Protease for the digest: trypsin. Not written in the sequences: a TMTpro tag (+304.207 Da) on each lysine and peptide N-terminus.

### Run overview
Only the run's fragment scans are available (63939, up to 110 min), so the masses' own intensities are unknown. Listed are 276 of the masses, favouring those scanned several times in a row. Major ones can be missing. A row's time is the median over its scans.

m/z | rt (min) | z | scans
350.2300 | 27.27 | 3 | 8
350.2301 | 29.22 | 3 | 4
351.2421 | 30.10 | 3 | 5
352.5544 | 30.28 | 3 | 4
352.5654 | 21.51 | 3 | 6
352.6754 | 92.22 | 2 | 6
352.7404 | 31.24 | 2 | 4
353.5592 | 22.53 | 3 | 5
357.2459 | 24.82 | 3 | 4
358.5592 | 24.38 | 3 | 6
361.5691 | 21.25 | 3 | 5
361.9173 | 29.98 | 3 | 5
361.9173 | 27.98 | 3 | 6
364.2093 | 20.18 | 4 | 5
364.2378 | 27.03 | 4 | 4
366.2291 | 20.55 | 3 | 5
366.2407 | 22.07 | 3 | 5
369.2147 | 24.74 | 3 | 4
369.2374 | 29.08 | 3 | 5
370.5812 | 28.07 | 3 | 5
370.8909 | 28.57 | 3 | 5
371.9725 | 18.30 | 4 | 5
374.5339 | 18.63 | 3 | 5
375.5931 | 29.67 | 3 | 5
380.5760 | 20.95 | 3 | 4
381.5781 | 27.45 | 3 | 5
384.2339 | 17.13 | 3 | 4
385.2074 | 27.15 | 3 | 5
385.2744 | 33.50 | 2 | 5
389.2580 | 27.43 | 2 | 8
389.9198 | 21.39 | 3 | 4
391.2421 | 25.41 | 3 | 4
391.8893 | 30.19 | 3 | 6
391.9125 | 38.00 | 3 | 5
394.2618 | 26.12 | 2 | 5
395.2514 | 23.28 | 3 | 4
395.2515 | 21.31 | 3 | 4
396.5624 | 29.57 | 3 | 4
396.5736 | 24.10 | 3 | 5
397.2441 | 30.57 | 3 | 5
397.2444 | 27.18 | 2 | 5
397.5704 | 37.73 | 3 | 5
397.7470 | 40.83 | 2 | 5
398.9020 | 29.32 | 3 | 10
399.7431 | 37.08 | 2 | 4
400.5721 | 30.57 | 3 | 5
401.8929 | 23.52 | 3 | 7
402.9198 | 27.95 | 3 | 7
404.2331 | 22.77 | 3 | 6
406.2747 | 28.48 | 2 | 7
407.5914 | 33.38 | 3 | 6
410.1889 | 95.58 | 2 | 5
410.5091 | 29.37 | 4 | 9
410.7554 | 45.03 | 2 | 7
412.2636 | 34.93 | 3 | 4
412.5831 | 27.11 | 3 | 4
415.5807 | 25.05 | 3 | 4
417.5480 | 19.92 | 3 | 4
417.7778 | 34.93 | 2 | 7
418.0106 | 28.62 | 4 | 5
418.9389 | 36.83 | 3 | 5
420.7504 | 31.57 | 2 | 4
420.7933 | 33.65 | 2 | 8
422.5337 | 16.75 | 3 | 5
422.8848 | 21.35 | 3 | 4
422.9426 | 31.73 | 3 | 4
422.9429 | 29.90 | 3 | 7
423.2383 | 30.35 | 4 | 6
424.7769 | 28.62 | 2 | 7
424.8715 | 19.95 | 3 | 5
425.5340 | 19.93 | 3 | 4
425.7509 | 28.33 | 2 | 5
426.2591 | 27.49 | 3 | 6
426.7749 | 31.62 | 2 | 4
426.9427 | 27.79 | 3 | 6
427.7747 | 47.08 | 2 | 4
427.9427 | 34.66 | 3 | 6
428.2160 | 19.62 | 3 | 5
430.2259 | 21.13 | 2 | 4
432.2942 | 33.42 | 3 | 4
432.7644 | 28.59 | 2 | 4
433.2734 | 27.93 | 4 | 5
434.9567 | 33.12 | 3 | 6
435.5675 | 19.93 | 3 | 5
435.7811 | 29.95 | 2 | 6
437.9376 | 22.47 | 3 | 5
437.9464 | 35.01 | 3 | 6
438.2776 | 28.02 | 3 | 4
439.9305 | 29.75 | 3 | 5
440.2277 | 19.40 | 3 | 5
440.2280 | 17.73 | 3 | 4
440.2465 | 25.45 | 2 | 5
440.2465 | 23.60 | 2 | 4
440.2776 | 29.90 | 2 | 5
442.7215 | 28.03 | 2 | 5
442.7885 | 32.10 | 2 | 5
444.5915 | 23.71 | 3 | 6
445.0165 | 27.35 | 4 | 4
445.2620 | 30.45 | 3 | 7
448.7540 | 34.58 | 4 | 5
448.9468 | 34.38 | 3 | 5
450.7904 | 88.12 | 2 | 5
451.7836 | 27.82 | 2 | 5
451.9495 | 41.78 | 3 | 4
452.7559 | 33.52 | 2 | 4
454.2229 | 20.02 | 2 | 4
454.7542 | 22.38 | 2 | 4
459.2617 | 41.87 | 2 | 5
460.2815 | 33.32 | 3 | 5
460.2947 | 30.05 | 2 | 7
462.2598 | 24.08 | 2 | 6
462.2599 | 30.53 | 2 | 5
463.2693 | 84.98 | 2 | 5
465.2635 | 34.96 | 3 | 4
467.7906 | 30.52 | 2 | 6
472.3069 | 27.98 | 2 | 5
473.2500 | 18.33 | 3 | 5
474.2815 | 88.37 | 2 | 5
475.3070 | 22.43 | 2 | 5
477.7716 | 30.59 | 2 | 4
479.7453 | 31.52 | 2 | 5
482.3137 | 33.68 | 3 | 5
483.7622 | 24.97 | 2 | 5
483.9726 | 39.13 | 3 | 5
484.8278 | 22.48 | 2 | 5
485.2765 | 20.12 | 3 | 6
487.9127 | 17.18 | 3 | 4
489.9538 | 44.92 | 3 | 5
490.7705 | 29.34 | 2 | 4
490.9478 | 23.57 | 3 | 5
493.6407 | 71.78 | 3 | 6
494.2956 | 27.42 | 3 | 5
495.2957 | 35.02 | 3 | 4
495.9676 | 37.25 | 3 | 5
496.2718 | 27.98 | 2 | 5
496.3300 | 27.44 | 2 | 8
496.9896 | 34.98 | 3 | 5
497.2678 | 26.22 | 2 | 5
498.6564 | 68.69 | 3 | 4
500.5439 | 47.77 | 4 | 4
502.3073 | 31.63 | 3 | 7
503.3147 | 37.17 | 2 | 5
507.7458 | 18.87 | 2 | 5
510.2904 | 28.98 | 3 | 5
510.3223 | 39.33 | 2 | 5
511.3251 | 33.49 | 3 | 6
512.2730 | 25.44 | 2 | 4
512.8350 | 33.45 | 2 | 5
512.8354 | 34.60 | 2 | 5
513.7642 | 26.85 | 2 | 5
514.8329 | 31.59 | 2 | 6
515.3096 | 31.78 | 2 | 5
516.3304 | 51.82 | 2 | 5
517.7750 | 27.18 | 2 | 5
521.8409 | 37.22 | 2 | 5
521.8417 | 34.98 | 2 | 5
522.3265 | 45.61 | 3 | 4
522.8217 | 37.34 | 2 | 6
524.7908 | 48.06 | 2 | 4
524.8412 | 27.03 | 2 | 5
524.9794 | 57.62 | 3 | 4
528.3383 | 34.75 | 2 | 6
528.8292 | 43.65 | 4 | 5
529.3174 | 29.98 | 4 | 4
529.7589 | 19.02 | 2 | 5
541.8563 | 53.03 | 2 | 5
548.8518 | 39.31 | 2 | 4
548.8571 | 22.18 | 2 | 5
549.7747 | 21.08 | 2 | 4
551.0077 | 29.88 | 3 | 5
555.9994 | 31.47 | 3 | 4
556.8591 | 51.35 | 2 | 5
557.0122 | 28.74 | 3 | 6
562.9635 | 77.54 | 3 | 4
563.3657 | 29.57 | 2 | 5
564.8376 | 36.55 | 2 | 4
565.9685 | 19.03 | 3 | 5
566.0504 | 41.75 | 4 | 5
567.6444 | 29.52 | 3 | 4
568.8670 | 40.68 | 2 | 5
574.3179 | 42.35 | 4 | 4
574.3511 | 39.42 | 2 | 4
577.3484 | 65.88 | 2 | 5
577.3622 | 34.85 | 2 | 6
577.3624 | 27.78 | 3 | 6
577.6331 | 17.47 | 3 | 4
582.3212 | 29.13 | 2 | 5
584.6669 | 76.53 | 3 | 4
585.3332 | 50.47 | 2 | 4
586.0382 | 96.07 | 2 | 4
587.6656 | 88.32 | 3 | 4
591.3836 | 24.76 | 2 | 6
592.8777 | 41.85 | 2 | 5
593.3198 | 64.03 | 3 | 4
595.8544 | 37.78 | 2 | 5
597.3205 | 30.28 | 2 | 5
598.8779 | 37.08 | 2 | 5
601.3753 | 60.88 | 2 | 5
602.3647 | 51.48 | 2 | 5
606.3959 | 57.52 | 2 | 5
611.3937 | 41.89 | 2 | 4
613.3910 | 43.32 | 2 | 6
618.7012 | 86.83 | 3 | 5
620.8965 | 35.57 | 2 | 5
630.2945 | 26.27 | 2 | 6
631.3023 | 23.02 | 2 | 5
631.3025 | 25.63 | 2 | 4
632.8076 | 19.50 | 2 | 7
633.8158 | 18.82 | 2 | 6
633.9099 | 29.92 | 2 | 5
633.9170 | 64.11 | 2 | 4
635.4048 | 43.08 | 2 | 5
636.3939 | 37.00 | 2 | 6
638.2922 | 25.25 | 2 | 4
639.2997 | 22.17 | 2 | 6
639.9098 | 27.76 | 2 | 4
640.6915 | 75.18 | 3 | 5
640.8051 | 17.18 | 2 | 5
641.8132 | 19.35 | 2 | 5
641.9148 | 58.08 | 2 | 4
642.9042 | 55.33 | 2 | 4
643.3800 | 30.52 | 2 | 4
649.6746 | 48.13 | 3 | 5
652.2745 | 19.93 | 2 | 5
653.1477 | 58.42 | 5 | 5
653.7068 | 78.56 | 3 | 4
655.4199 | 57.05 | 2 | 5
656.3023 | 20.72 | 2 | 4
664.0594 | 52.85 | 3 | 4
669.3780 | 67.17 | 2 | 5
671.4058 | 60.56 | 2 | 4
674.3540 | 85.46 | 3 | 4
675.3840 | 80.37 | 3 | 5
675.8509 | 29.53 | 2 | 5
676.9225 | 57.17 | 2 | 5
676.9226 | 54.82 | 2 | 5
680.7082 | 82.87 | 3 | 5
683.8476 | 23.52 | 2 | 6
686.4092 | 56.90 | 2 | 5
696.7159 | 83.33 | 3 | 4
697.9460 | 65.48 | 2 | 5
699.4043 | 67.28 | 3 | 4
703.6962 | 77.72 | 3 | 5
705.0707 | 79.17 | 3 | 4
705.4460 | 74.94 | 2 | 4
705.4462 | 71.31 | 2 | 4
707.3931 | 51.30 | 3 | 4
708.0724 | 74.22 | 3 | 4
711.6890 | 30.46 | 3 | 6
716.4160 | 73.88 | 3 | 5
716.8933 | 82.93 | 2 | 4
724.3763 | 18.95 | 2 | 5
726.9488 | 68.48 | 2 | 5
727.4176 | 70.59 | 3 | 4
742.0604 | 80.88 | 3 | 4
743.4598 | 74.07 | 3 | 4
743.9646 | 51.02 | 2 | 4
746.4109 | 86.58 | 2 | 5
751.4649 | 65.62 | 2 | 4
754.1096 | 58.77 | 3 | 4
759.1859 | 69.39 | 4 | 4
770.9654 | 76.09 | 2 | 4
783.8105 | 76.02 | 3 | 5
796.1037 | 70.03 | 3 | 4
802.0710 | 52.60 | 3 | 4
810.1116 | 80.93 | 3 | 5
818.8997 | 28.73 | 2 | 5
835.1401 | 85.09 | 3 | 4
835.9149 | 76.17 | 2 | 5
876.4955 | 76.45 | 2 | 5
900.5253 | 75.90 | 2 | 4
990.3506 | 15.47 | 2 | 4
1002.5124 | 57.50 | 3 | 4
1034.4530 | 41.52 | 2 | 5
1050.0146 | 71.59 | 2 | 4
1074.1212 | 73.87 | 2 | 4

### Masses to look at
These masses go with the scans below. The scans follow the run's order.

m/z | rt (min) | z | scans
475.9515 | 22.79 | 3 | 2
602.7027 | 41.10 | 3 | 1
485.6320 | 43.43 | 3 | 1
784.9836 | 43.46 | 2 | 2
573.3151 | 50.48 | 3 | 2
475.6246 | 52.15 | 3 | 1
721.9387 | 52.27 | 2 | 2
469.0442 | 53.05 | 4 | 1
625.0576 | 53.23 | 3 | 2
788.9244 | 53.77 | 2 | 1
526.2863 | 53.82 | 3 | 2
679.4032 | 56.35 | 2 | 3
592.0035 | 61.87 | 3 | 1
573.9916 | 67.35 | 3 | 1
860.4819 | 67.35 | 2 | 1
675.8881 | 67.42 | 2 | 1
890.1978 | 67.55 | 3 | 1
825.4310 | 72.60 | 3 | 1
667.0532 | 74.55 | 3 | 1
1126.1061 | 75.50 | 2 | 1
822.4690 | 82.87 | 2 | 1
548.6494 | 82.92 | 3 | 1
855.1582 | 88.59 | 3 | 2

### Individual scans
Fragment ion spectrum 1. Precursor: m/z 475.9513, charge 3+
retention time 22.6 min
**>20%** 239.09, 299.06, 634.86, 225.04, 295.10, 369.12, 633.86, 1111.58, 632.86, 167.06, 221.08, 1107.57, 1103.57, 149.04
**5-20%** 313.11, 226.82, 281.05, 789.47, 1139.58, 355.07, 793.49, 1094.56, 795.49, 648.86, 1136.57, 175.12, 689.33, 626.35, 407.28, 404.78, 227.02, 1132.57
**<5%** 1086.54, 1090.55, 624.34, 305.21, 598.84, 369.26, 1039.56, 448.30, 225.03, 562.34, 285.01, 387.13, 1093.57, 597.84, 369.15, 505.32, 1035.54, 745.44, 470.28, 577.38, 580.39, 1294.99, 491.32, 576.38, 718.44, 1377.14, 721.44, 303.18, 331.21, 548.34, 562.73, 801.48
Candidate peptides:
1. KASNNQR, good, 90%
Labelled peaks: 175.12: y(1), 303.18: y(2), 689.33: y(6), 369.26: b(1)²⁺, 404.78: b(2)²⁺, 448.30: b(3)²⁺, 505.32: b(4)²⁺, 562.34: b(5)²⁺, 470.28: parent-NH3³⁺, 305.21: tag ion

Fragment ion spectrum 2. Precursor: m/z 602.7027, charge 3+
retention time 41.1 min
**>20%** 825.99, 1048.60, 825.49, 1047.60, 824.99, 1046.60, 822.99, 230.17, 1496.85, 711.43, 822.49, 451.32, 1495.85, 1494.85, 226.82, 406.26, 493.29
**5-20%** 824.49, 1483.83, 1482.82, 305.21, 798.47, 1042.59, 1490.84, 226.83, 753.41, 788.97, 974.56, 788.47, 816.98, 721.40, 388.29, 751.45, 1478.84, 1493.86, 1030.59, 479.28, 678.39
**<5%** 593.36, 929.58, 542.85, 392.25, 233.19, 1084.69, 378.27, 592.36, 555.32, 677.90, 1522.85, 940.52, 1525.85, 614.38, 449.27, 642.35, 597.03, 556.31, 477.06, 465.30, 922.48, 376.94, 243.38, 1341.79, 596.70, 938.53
Candidate peptides:
1. SSLESNKK isolated at M+1, tentative, 40%
2. SSIESNKK isolated at M+1, tentative, 40%
3. something unlisted, speculative, 20%
Labelled peaks for the first candidate: 451.32: y(1), 1084.69: y(4), 542.85: y(4)²⁺, 392.25: b(1), 479.28: b(2), 592.36: b(3), 721.40: b(4), 922.48: b(6), 677.90: b(7)²⁺, 596.70: parent-NH3³⁺, 305.21: tag ion, 593.36: b(3)+i, 597.03: parent-NH3³⁺+i, 678.39: b(7)²⁺+i

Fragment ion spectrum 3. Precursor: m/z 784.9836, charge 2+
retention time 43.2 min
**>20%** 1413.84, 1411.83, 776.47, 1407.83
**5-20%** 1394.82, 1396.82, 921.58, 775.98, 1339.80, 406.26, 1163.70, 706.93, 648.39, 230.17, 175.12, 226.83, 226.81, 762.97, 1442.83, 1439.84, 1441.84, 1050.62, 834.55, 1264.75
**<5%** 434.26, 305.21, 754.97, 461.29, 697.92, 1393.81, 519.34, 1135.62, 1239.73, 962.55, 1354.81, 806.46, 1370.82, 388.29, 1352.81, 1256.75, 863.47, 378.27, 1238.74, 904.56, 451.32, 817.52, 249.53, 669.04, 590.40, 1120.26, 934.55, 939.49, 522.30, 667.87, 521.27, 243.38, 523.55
Candidate peptides:
1. TLESAGVKR, firm, 99%
Labelled peaks: 175.12: y(1), 834.55: y(5), 921.58: y(6), 461.29: y(6)²⁺, 1050.62: y(7), 1163.70: y(8), 406.26: b(1), 519.34: b(2), 648.39: b(3), 806.46: b(5), 863.47: b(6), 962.55: b(7), 697.92: b(8)²⁺, 590.40: y(2)-NH3, 817.52: y(5)-NH3, 904.56: y(6)-NH3, 378.27: a(1), 934.55: a(7), 775.98: parent-H2O²⁺, 776.47: parent-NH3²⁺, 305.21: tag ion

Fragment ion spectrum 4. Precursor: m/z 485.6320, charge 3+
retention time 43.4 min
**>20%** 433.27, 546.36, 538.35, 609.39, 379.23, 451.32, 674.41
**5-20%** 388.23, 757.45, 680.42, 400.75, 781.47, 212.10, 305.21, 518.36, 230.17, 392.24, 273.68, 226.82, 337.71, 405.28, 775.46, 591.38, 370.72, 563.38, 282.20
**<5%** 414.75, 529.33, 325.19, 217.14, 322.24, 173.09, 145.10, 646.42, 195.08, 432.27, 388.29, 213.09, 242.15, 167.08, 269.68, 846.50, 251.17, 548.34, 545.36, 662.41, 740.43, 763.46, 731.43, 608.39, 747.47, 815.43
Candidate peptides:
1. QLQTAASK, firm, 99%
Labelled peaks: 451.32: y(1), 538.35: y(2), 269.68: y(2)²⁺, 609.39: y(3), 680.42: y(4), 781.47: y(5), 433.27: b(1), 546.36: b(2), 674.41: b(3), 775.46: b(4), 846.50: b(5), 591.38: y(3)-H2O, 662.41: y(4)-H2O, 763.46: y(5)-H2O, 529.33: b(2)-NH3, 757.45: b(4)-H2O, 405.28: a(1), 518.36: a(2), 646.42: a(3), 747.47: a(4), 145.10: int(TA-CO), 173.09: int(TA), 242.15: int(LQ), 305.21: tag ion

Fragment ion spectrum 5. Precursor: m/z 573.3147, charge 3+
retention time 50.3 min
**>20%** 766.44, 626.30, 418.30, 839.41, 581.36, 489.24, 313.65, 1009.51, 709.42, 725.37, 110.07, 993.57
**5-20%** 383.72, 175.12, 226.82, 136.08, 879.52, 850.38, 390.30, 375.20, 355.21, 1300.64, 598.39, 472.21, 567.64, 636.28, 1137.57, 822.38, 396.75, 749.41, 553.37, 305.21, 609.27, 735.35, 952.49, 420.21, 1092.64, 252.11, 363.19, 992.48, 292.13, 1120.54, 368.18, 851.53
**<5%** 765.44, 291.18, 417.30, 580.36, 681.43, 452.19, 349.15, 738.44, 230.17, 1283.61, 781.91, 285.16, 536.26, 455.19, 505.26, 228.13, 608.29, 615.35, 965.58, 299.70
Candidate peptides:
1. LYQGINVHNAER, firm, 99%
Labelled peaks: 175.12: y(1), 375.20: y(3), 489.24: y(4), 626.30: y(5), 313.65: y(5)²⁺, 725.37: y(6), 363.19: y(6)²⁺, 839.41: y(7), 420.21: y(7)²⁺, 952.49: y(8), 1009.51: y(9), 505.26: y(9)²⁺, 1137.57: y(10), 1300.64: y(11), 418.30: b(1), 581.36: b(2), 709.42: b(3), 766.44: b(4), 879.52: b(5), 993.57: b(6), 1092.64: b(7), 615.35: b(8)²⁺, 472.21: y(4)-NH3, 608.29: y(5)-H2O, 609.27: y(5)-NH3, 822.38: y(7)-NH3, 1120.54: y(10)-NH3, 1283.61: y(11)-NH3, 749.41: b(4)-NH3, 390.30: a(1), 553.37: a(2), 681.43: a(3), 738.44: a(4), 851.53: a(5), 965.58: a(6), 567.64: parent-NH3³⁺, 228.13: int(IN), 252.11: int(HN), 285.16: int(GIN), 292.13: int(YQ), 349.15: int(YQG), 452.19: int(HNAE), 110.07: Imm-H, 136.08: Imm-Y, 305.21: tag ion

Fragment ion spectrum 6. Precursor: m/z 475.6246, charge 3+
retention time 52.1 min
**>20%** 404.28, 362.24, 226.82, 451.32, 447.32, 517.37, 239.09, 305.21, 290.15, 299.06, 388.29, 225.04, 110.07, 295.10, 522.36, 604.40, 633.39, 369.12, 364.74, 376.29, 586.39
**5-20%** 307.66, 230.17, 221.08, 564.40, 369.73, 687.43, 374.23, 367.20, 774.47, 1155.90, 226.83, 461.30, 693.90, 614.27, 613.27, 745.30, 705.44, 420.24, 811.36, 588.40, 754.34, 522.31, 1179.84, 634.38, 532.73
Candidate peptides:
1. VLSTS[Dehydrated]EAK, tentative, 45%
2. VLSTSE[Dehydrated]AK, speculative, 35%
3. VLST[Dehydrated]SEAK, speculative, 5%
4. something unlisted, speculative, 15%
Labelled peaks for the first candidate: 451.32: y(1), 522.36: y(2), 404.28: b(1), 517.37: b(2), 604.40: b(3), 705.44: b(4), 774.47: b(5), 633.39: y(3)-H2O, 634.38: y(3)-NH3, 586.39: b(3)-H2O, 687.43: b(4)-H2O, 376.29: a(1), 305.21: tag ion

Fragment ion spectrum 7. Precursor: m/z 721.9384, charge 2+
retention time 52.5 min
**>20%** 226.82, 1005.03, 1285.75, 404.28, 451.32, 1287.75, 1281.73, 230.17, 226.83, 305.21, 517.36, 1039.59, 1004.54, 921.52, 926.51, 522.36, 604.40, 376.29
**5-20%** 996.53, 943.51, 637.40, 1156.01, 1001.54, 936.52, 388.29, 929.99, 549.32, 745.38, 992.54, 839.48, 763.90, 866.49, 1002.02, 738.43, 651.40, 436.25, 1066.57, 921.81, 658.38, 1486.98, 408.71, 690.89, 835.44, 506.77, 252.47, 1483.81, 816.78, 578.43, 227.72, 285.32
Candidate peptides:
1. VLSTSEAK, firm, 99%
Labelled peaks: 451.32: y(1), 522.36: y(2), 651.40: y(3), 738.43: y(4), 839.48: y(5), 926.51: y(6), 1039.59: y(7), 404.28: b(1), 517.36: b(2), 604.40: b(3), 921.52: b(6), 376.29: a(1), 305.21: tag ion

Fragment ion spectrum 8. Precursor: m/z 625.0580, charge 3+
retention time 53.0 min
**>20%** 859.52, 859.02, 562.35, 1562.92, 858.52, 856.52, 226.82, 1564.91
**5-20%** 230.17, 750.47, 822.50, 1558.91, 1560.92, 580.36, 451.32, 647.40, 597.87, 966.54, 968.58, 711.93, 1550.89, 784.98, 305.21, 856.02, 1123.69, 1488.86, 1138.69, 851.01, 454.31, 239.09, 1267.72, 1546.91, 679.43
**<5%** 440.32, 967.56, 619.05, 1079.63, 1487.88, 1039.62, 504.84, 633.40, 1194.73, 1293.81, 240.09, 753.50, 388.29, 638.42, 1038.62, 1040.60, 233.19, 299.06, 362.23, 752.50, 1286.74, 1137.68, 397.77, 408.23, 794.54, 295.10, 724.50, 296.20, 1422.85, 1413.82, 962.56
Candidate peptides:
1. GKITDAVEK, firm, 99%
Labelled peaks: 451.32: y(1), 580.36: y(2), 679.43: y(3), 750.47: y(4), 966.54: y(6), 1079.63: y(7), 362.23: b(1), 794.54: b(2), 397.77: b(2)²⁺, 454.31: b(3)²⁺, 504.84: b(4)²⁺, 1123.69: b(5), 562.35: b(5)²⁺, 1194.73: b(6), 597.87: b(6)²⁺, 1293.81: b(7), 647.40: b(7)²⁺, 1422.85: b(8), 711.93: b(8)²⁺, 619.05: parent-H2O³⁺, 305.21: tag ion

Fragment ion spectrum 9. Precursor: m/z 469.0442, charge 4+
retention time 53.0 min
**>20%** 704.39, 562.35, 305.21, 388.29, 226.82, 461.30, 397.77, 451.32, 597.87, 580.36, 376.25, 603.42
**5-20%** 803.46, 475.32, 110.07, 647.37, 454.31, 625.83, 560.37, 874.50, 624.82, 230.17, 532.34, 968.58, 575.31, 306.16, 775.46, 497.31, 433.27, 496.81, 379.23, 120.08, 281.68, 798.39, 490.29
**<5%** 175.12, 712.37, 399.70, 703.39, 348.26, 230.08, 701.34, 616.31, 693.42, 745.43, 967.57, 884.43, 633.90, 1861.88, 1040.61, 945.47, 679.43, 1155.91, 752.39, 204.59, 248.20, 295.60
Same neutral mass as scan 8, in a different charge state and at about the same time. Shared peaks include that scan's b(2)²⁺, b(3)²⁺, b(5)²⁺, b(6)²⁺, y(1), y(2) and y(3).
Candidate peptides:
1. GKITDAVEK, firm, 99%
Labelled peaks: 451.32: y(1), 580.36: y(2), 679.43: y(3), 397.77: b(2)²⁺, 454.31: b(3)²⁺, 562.35: b(5)²⁺, 597.87: b(6)²⁺, 281.68: y(2)-H2O²⁺, 305.21: tag ion

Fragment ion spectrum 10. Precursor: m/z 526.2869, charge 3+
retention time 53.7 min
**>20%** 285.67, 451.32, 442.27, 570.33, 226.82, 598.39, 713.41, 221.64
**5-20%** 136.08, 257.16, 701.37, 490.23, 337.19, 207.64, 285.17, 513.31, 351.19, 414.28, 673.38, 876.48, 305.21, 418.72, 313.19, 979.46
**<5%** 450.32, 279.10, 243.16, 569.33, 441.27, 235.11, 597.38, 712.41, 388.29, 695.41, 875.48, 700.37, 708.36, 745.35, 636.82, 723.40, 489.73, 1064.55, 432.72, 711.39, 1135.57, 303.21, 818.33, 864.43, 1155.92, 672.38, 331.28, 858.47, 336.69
Candidate peptides:
1. HAGMYDFK, firm, 99%
Labelled peaks: 451.32: y(1), 598.39: y(2), 713.41: y(3), 876.48: y(4), 1064.55: y(6), 1135.57: y(7), 442.27: b(1), 221.64: b(1)²⁺, 513.31: b(2), 257.16: b(2)²⁺, 570.33: b(3), 285.67: b(3)²⁺, 701.37: b(4), 351.19: b(4)²⁺, 864.43: b(5), 432.72: b(5)²⁺, 979.46: b(6), 490.23: b(6)²⁺, 695.41: y(3)-H2O, 858.47: y(4)-H2O, 414.28: a(1), 673.38: a(4), 279.10: int(YD), 136.08: Imm-Y, 305.21: tag ion

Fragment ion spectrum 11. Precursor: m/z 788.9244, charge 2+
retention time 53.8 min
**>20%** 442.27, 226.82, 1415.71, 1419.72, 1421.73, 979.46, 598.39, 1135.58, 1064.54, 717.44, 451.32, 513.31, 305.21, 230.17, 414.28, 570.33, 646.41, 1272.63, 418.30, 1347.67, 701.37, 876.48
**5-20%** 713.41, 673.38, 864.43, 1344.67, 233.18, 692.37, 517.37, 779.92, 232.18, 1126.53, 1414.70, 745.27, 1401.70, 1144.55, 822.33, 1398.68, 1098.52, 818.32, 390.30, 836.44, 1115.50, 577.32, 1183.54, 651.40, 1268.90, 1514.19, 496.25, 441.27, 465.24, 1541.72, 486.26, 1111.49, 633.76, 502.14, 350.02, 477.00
Same neutral mass as scan 10, at another charge and at about the same time. The peaks in common include scan 10's b(5), b(6), y(1), y(2), y(3), y(4), y(6) and y(7).
Candidate peptides:
1. HAGMYDFK, firm, 99%
Labelled peaks: 451.32: y(1), 598.39: y(2), 713.41: y(3), 876.48: y(4), 1064.54: y(6), 1135.58: y(7), 442.27: b(1), 513.31: b(2), 570.33: b(3), 701.37: b(4), 864.43: b(5), 979.46: b(6), 1126.53: b(7), 414.28: a(1), 673.38: a(4), 836.44: a(5), 779.92: parent-H2O²⁺, 305.21: tag ion

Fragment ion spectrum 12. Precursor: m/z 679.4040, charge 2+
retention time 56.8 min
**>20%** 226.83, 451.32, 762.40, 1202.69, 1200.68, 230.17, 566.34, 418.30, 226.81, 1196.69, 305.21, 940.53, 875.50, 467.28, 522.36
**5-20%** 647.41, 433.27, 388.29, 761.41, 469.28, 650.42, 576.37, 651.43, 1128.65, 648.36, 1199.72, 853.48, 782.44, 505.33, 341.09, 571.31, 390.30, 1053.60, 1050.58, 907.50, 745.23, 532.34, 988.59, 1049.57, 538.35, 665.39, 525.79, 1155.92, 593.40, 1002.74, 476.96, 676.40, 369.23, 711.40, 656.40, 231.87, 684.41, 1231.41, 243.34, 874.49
Candidate peptides:
1. ISAAMEK, good, 90%
Labelled peaks: 451.32: y(1), 711.40: y(3), 782.44: y(4), 853.48: y(5), 940.53: y(6), 418.30: b(1), 505.33: b(2), 576.37: b(3), 647.41: b(4), 907.50: b(6), 390.30: a(1), 305.21: tag ion

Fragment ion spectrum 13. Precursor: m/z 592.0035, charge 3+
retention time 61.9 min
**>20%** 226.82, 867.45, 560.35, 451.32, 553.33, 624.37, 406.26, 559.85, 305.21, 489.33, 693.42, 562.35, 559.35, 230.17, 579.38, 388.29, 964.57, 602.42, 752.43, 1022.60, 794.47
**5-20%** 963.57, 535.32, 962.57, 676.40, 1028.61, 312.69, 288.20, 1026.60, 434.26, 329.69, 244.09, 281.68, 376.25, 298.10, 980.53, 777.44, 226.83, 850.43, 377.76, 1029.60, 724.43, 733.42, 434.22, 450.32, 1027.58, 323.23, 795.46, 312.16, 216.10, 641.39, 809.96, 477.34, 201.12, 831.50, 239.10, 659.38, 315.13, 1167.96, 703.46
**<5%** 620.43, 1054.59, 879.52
Candidate peptides:
1. TFAQDLTNQK, firm, 99%
Labelled peaks: 451.32: y(1), 579.38: y(2), 693.42: y(3), 794.47: y(4), 406.26: b(1), 553.33: b(2), 624.37: b(3), 752.43: b(4), 867.45: b(5), 980.53: b(6), 562.35: y(2)-NH3, 281.68: y(2)-NH3²⁺, 676.40: y(3)-NH3, 777.44: y(4)-NH3, 535.32: b(2)-H2O, 850.43: b(5)-NH3, 724.43: a(4), 216.10: int(TN), 244.09: int(QD), 315.13: int(AQD), 305.21: tag ion

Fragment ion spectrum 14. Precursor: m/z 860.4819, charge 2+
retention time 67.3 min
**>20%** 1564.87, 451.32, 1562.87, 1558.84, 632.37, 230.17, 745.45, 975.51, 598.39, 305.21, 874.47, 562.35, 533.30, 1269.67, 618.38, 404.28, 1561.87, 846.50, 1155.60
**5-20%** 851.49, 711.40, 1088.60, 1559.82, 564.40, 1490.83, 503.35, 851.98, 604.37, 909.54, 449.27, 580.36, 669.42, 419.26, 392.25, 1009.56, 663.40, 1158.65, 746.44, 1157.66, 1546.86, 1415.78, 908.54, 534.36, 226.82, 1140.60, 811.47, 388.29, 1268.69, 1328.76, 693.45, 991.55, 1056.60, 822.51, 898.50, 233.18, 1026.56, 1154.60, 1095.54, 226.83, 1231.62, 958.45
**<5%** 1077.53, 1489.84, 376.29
Candidate peptides:
1. NNVITYMEK, firm, 99%
Labelled peaks: 451.32: y(1), 580.36: y(2), 711.40: y(3), 874.47: y(4), 975.51: y(5), 1088.60: y(6), 419.26: b(1), 533.30: b(2), 632.37: b(3), 745.45: b(4), 846.50: b(5), 1009.56: b(6), 1140.60: b(7), 562.35: y(2)-H2O, 991.55: b(6)-H2O, 604.37: a(3), 851.98: parent-NH3²⁺, 305.21: tag ion
Probably mixed in: SGITFSQELK, charge 2, m/z 859.50; its peaks: 449.27: b(2), 564.40: y(2), 663.40: b(4), 693.45: y(3), 908.54: y(5), 1154.60: b(8)

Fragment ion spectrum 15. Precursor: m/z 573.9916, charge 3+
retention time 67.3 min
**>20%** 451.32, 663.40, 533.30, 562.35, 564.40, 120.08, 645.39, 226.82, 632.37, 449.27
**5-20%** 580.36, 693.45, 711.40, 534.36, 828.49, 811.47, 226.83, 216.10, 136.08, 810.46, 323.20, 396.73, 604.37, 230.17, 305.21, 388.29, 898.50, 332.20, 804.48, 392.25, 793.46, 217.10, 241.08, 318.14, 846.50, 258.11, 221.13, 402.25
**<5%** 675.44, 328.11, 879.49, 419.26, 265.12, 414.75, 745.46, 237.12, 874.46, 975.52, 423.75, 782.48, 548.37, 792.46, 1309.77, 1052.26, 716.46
The same neutral mass as scan 14, in a different charge state and at about the same time. Recurring here: scan 14's b(3), b(4), b(5), y(1), y(2), y(3), y(4) and y(5).
Candidate peptides:
1. NNVITYMEK, firm, 99%
Labelled peaks: 451.32: y(1), 580.36: y(2), 711.40: y(3), 874.46: y(4), 975.52: y(5), 419.26: b(1), 533.30: b(2), 632.37: b(3), 745.46: b(4), 846.50: b(5), 562.35: y(2)-H2O, 828.49: b(5)-H2O, 604.37: a(3), 237.12: int(TY-CO), 265.12: int(TY), 136.08: Imm-Y, 305.21: tag ion

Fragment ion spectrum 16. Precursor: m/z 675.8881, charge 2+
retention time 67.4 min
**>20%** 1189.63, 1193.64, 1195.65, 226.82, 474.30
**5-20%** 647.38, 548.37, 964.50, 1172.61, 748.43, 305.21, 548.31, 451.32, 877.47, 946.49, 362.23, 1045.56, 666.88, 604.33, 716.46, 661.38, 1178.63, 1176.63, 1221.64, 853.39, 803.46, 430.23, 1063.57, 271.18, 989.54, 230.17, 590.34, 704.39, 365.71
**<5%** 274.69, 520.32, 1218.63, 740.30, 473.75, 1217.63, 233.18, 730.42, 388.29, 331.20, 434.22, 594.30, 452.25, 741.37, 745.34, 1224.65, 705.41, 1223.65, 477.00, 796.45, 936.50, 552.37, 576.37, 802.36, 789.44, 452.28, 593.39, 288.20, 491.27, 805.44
Candidate peptides:
1. GWVTESVIR, firm, 99%
Labelled peaks: 288.20: y(2), 474.30: y(4), 704.39: y(6), 803.46: y(7), 989.54: y(8), 362.23: b(1), 548.31: b(2), 647.38: b(3), 748.43: b(4), 877.47: b(5), 964.50: b(6), 1063.57: b(7), 271.18: y(2)-NH3, 730.42: b(4)-H2O, 946.49: b(6)-H2O, 1045.56: b(7)-H2O, 520.32: a(2), 936.50: a(6), 666.88: parent-H2O²⁺, 305.21: tag ion

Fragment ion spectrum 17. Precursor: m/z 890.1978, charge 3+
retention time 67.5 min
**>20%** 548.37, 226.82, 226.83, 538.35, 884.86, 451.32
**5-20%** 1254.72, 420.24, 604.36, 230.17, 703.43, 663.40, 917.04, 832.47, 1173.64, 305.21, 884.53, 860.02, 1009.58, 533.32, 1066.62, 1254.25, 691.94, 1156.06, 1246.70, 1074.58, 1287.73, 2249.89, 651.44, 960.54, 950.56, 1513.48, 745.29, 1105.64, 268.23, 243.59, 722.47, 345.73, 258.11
Candidate peptides:
1. DLAVEQNVIKNNAISK, firm, 99%
Labelled peaks: 451.32: y(1), 538.35: y(2), 651.44: y(3), 722.47: y(4), 950.56: y(6), 691.94: y(7)²⁺, 420.24: b(1), 533.32: b(2), 604.36: b(3), 703.43: b(4), 832.47: b(5), 960.54: b(6), 1074.58: b(7), 1173.64: b(8), 860.02: b(10)²⁺, 917.04: b(11)²⁺, 1009.58: b(13)²⁺, 884.53: parent-NH3³⁺, 305.21: tag ion, 884.86: parent-NH3³⁺+i

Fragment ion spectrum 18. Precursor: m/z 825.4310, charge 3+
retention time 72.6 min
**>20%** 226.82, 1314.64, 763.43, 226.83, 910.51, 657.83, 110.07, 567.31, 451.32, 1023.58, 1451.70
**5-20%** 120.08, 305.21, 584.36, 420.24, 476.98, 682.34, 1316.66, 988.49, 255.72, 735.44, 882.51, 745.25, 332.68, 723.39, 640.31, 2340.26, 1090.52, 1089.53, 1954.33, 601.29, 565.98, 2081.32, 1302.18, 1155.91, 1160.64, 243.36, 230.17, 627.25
Candidate peptides:
1. DFPVFLHPQTHEEYALAR, good, 90%
Labelled peaks: 988.49: y(8), 1089.53: y(9), 1314.64: y(11), 657.83: y(11)²⁺, 1451.70: y(12), 420.24: b(1), 567.31: b(2), 763.43: b(4), 910.51: b(5), 1023.58: b(6), 1160.64: b(7), 735.44: a(4), 882.51: a(5), 110.07: Imm-H, 120.08: Imm-F, 305.21: tag ion

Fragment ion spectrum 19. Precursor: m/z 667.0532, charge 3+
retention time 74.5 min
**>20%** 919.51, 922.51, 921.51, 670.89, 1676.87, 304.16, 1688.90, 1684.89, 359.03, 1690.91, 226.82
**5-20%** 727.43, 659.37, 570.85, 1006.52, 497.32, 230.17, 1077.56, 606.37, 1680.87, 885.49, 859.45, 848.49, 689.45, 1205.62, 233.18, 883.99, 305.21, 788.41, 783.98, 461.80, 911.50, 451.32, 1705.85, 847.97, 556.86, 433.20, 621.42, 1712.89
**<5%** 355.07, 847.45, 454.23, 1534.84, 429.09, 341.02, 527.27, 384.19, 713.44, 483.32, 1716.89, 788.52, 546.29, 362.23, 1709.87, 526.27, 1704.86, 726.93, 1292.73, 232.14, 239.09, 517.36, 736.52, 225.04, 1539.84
Candidate peptides:
1. GKQAFAELLEER, firm, 99%
Labelled peaks: 304.16: y(2), 433.20: y(3), 546.29: y(4), 659.37: y(5), 788.41: y(6), 859.45: y(7), 1006.52: y(8), 1077.56: y(9), 1205.62: y(10), 362.23: b(1), 461.80: b(3)²⁺, 497.32: b(4)²⁺, 570.85: b(5)²⁺, 606.37: b(6)²⁺, 670.89: b(7)²⁺, 727.43: b(8)²⁺, 783.98: b(9)²⁺, 848.49: b(10)²⁺, 305.21: tag ion

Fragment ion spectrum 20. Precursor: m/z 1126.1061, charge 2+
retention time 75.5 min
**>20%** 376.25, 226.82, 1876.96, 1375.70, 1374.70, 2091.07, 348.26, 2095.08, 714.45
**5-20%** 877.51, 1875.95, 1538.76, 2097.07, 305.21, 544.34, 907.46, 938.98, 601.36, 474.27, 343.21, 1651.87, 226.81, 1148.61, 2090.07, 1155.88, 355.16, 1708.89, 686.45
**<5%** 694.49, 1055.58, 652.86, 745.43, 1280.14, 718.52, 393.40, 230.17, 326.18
Candidate peptides:
1. APAGLYPEQLSGTAFTAPR, good, 90%
Labelled peaks: 343.21: y(3), 907.46: y(9), 1148.61: y(11), 1374.70: y(13), 1875.95: y(18), 376.25: b(1), 544.34: b(3), 601.36: b(4), 714.45: b(5), 877.51: b(6), 326.18: y(3)-NH3, 348.26: a(1), 686.45: a(5), 355.16: int(PEQ), 305.21: tag ion, 1375.70: y(13)+i

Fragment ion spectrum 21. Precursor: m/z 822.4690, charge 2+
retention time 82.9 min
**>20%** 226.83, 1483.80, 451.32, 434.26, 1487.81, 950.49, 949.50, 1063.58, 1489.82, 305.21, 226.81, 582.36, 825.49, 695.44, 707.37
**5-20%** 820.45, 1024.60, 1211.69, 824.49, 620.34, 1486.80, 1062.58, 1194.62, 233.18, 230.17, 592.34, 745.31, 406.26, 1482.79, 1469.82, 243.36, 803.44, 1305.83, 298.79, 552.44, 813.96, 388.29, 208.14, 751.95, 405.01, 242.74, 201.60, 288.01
Candidate peptides:
1. EWSIELMK, firm, 99%
Labelled peaks: 451.32: y(1), 582.36: y(2), 695.44: y(3), 824.49: y(4), 1024.60: y(6), 434.26: b(1), 620.34: b(2), 707.37: b(3), 820.45: b(4), 949.50: b(5), 1062.58: b(6), 406.26: a(1), 592.34: a(2), 813.96: parent-NH3²⁺, 305.21: tag ion, 950.49: b(5)+i

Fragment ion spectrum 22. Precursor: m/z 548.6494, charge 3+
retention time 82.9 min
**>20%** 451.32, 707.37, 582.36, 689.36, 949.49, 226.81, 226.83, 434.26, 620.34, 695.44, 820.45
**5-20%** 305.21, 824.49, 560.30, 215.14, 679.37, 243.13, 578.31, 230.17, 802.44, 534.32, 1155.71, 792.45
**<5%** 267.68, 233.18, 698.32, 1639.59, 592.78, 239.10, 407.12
The same neutral mass as scan 21, at another charge and at about the same time. Shared peaks include scan 21's b(2), b(3), b(4), b(5), y(1), y(2), y(3) and y(4).
Candidate peptides:
1. EWSIELMK, firm, 99%
Labelled peaks: 451.32: y(1), 582.36: y(2), 695.44: y(3), 824.49: y(4), 434.26: b(1), 620.34: b(2), 707.37: b(3), 820.45: b(4), 949.49: b(5), 689.36: b(3)-H2O, 802.44: b(4)-H2O, 679.37: a(3), 792.45: a(4), 215.14: int(IE-CO), 243.13: int(IE), 305.21: tag ion

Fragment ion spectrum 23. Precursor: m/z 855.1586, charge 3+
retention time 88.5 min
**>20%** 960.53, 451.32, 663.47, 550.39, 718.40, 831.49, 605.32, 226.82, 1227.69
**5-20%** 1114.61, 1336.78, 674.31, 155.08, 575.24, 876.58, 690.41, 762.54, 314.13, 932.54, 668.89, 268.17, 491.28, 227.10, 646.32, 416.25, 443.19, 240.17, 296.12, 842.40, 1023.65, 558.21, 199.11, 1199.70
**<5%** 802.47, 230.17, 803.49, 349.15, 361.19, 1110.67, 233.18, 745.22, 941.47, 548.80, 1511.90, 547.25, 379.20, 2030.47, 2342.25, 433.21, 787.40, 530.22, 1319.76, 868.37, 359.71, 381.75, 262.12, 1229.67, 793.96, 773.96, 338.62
Candidate peptides:
1. GENILEPGLPESFNVLVK, firm, 99%
Labelled peaks: 451.32: y(1), 550.39: y(2), 663.47: y(3), 762.54: y(4), 876.58: y(5), 1023.65: y(6), 1336.78: y(9), 668.89: y(9)²⁺, 802.47: y(12)²⁺, 491.28: b(2), 605.32: b(3), 718.40: b(4), 831.49: b(5), 960.53: b(6), 1114.61: b(8), 1227.69: b(9), 1319.76: y(9)-NH3, 793.96: y(12)-NH3²⁺, 690.41: a(4), 803.49: a(5), 932.54: a(6), 1199.70: a(9), 155.08: int(PG), 199.11: int(EP-CO), 227.10: int(EP), 262.12: int(FN), 268.17: int(PGL), 296.12: int(PES-H2O), 314.13: int(PES), 349.15: int(SFN), 361.19: int(FNV), 575.24: int(PESFN), 674.31: int(PESFNV)

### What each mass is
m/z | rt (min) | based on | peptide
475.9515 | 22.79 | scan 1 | KASNNQR
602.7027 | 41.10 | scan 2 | SSLESNKK isolated at M+1 (only a guess)
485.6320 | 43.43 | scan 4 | QLQTAASK
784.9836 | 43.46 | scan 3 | TLESAGVKR
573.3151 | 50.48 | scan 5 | LYQGINVHNAER
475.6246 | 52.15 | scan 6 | VLSTS[Dehydrated]EAK (site uncertain)
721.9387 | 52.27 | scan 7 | VLSTSEAK
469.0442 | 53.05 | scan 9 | GKITDAVEK
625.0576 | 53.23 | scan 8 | GKITDAVEK
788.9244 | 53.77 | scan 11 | HAGMYDFK
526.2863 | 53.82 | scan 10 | HAGMYDFK
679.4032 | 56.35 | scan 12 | ISAAMEK
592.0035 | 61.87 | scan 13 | TFAQDLTNQK
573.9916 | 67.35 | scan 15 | NNVITYMEK
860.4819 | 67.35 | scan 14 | NNVITYMEK
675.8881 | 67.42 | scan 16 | GWVTESVIR
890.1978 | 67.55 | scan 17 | DLAVEQNVIKNNAISK
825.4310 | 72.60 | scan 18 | DFPVFLHPQTHEEYALAR
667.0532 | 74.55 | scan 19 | GKQAFAELLEER
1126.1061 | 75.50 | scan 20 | APAGLYPEQLSGTAFTAPR
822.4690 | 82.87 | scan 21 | EWSIELMK
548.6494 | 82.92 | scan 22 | EWSIELMK
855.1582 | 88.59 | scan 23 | GENILEPGLPESFNVLVK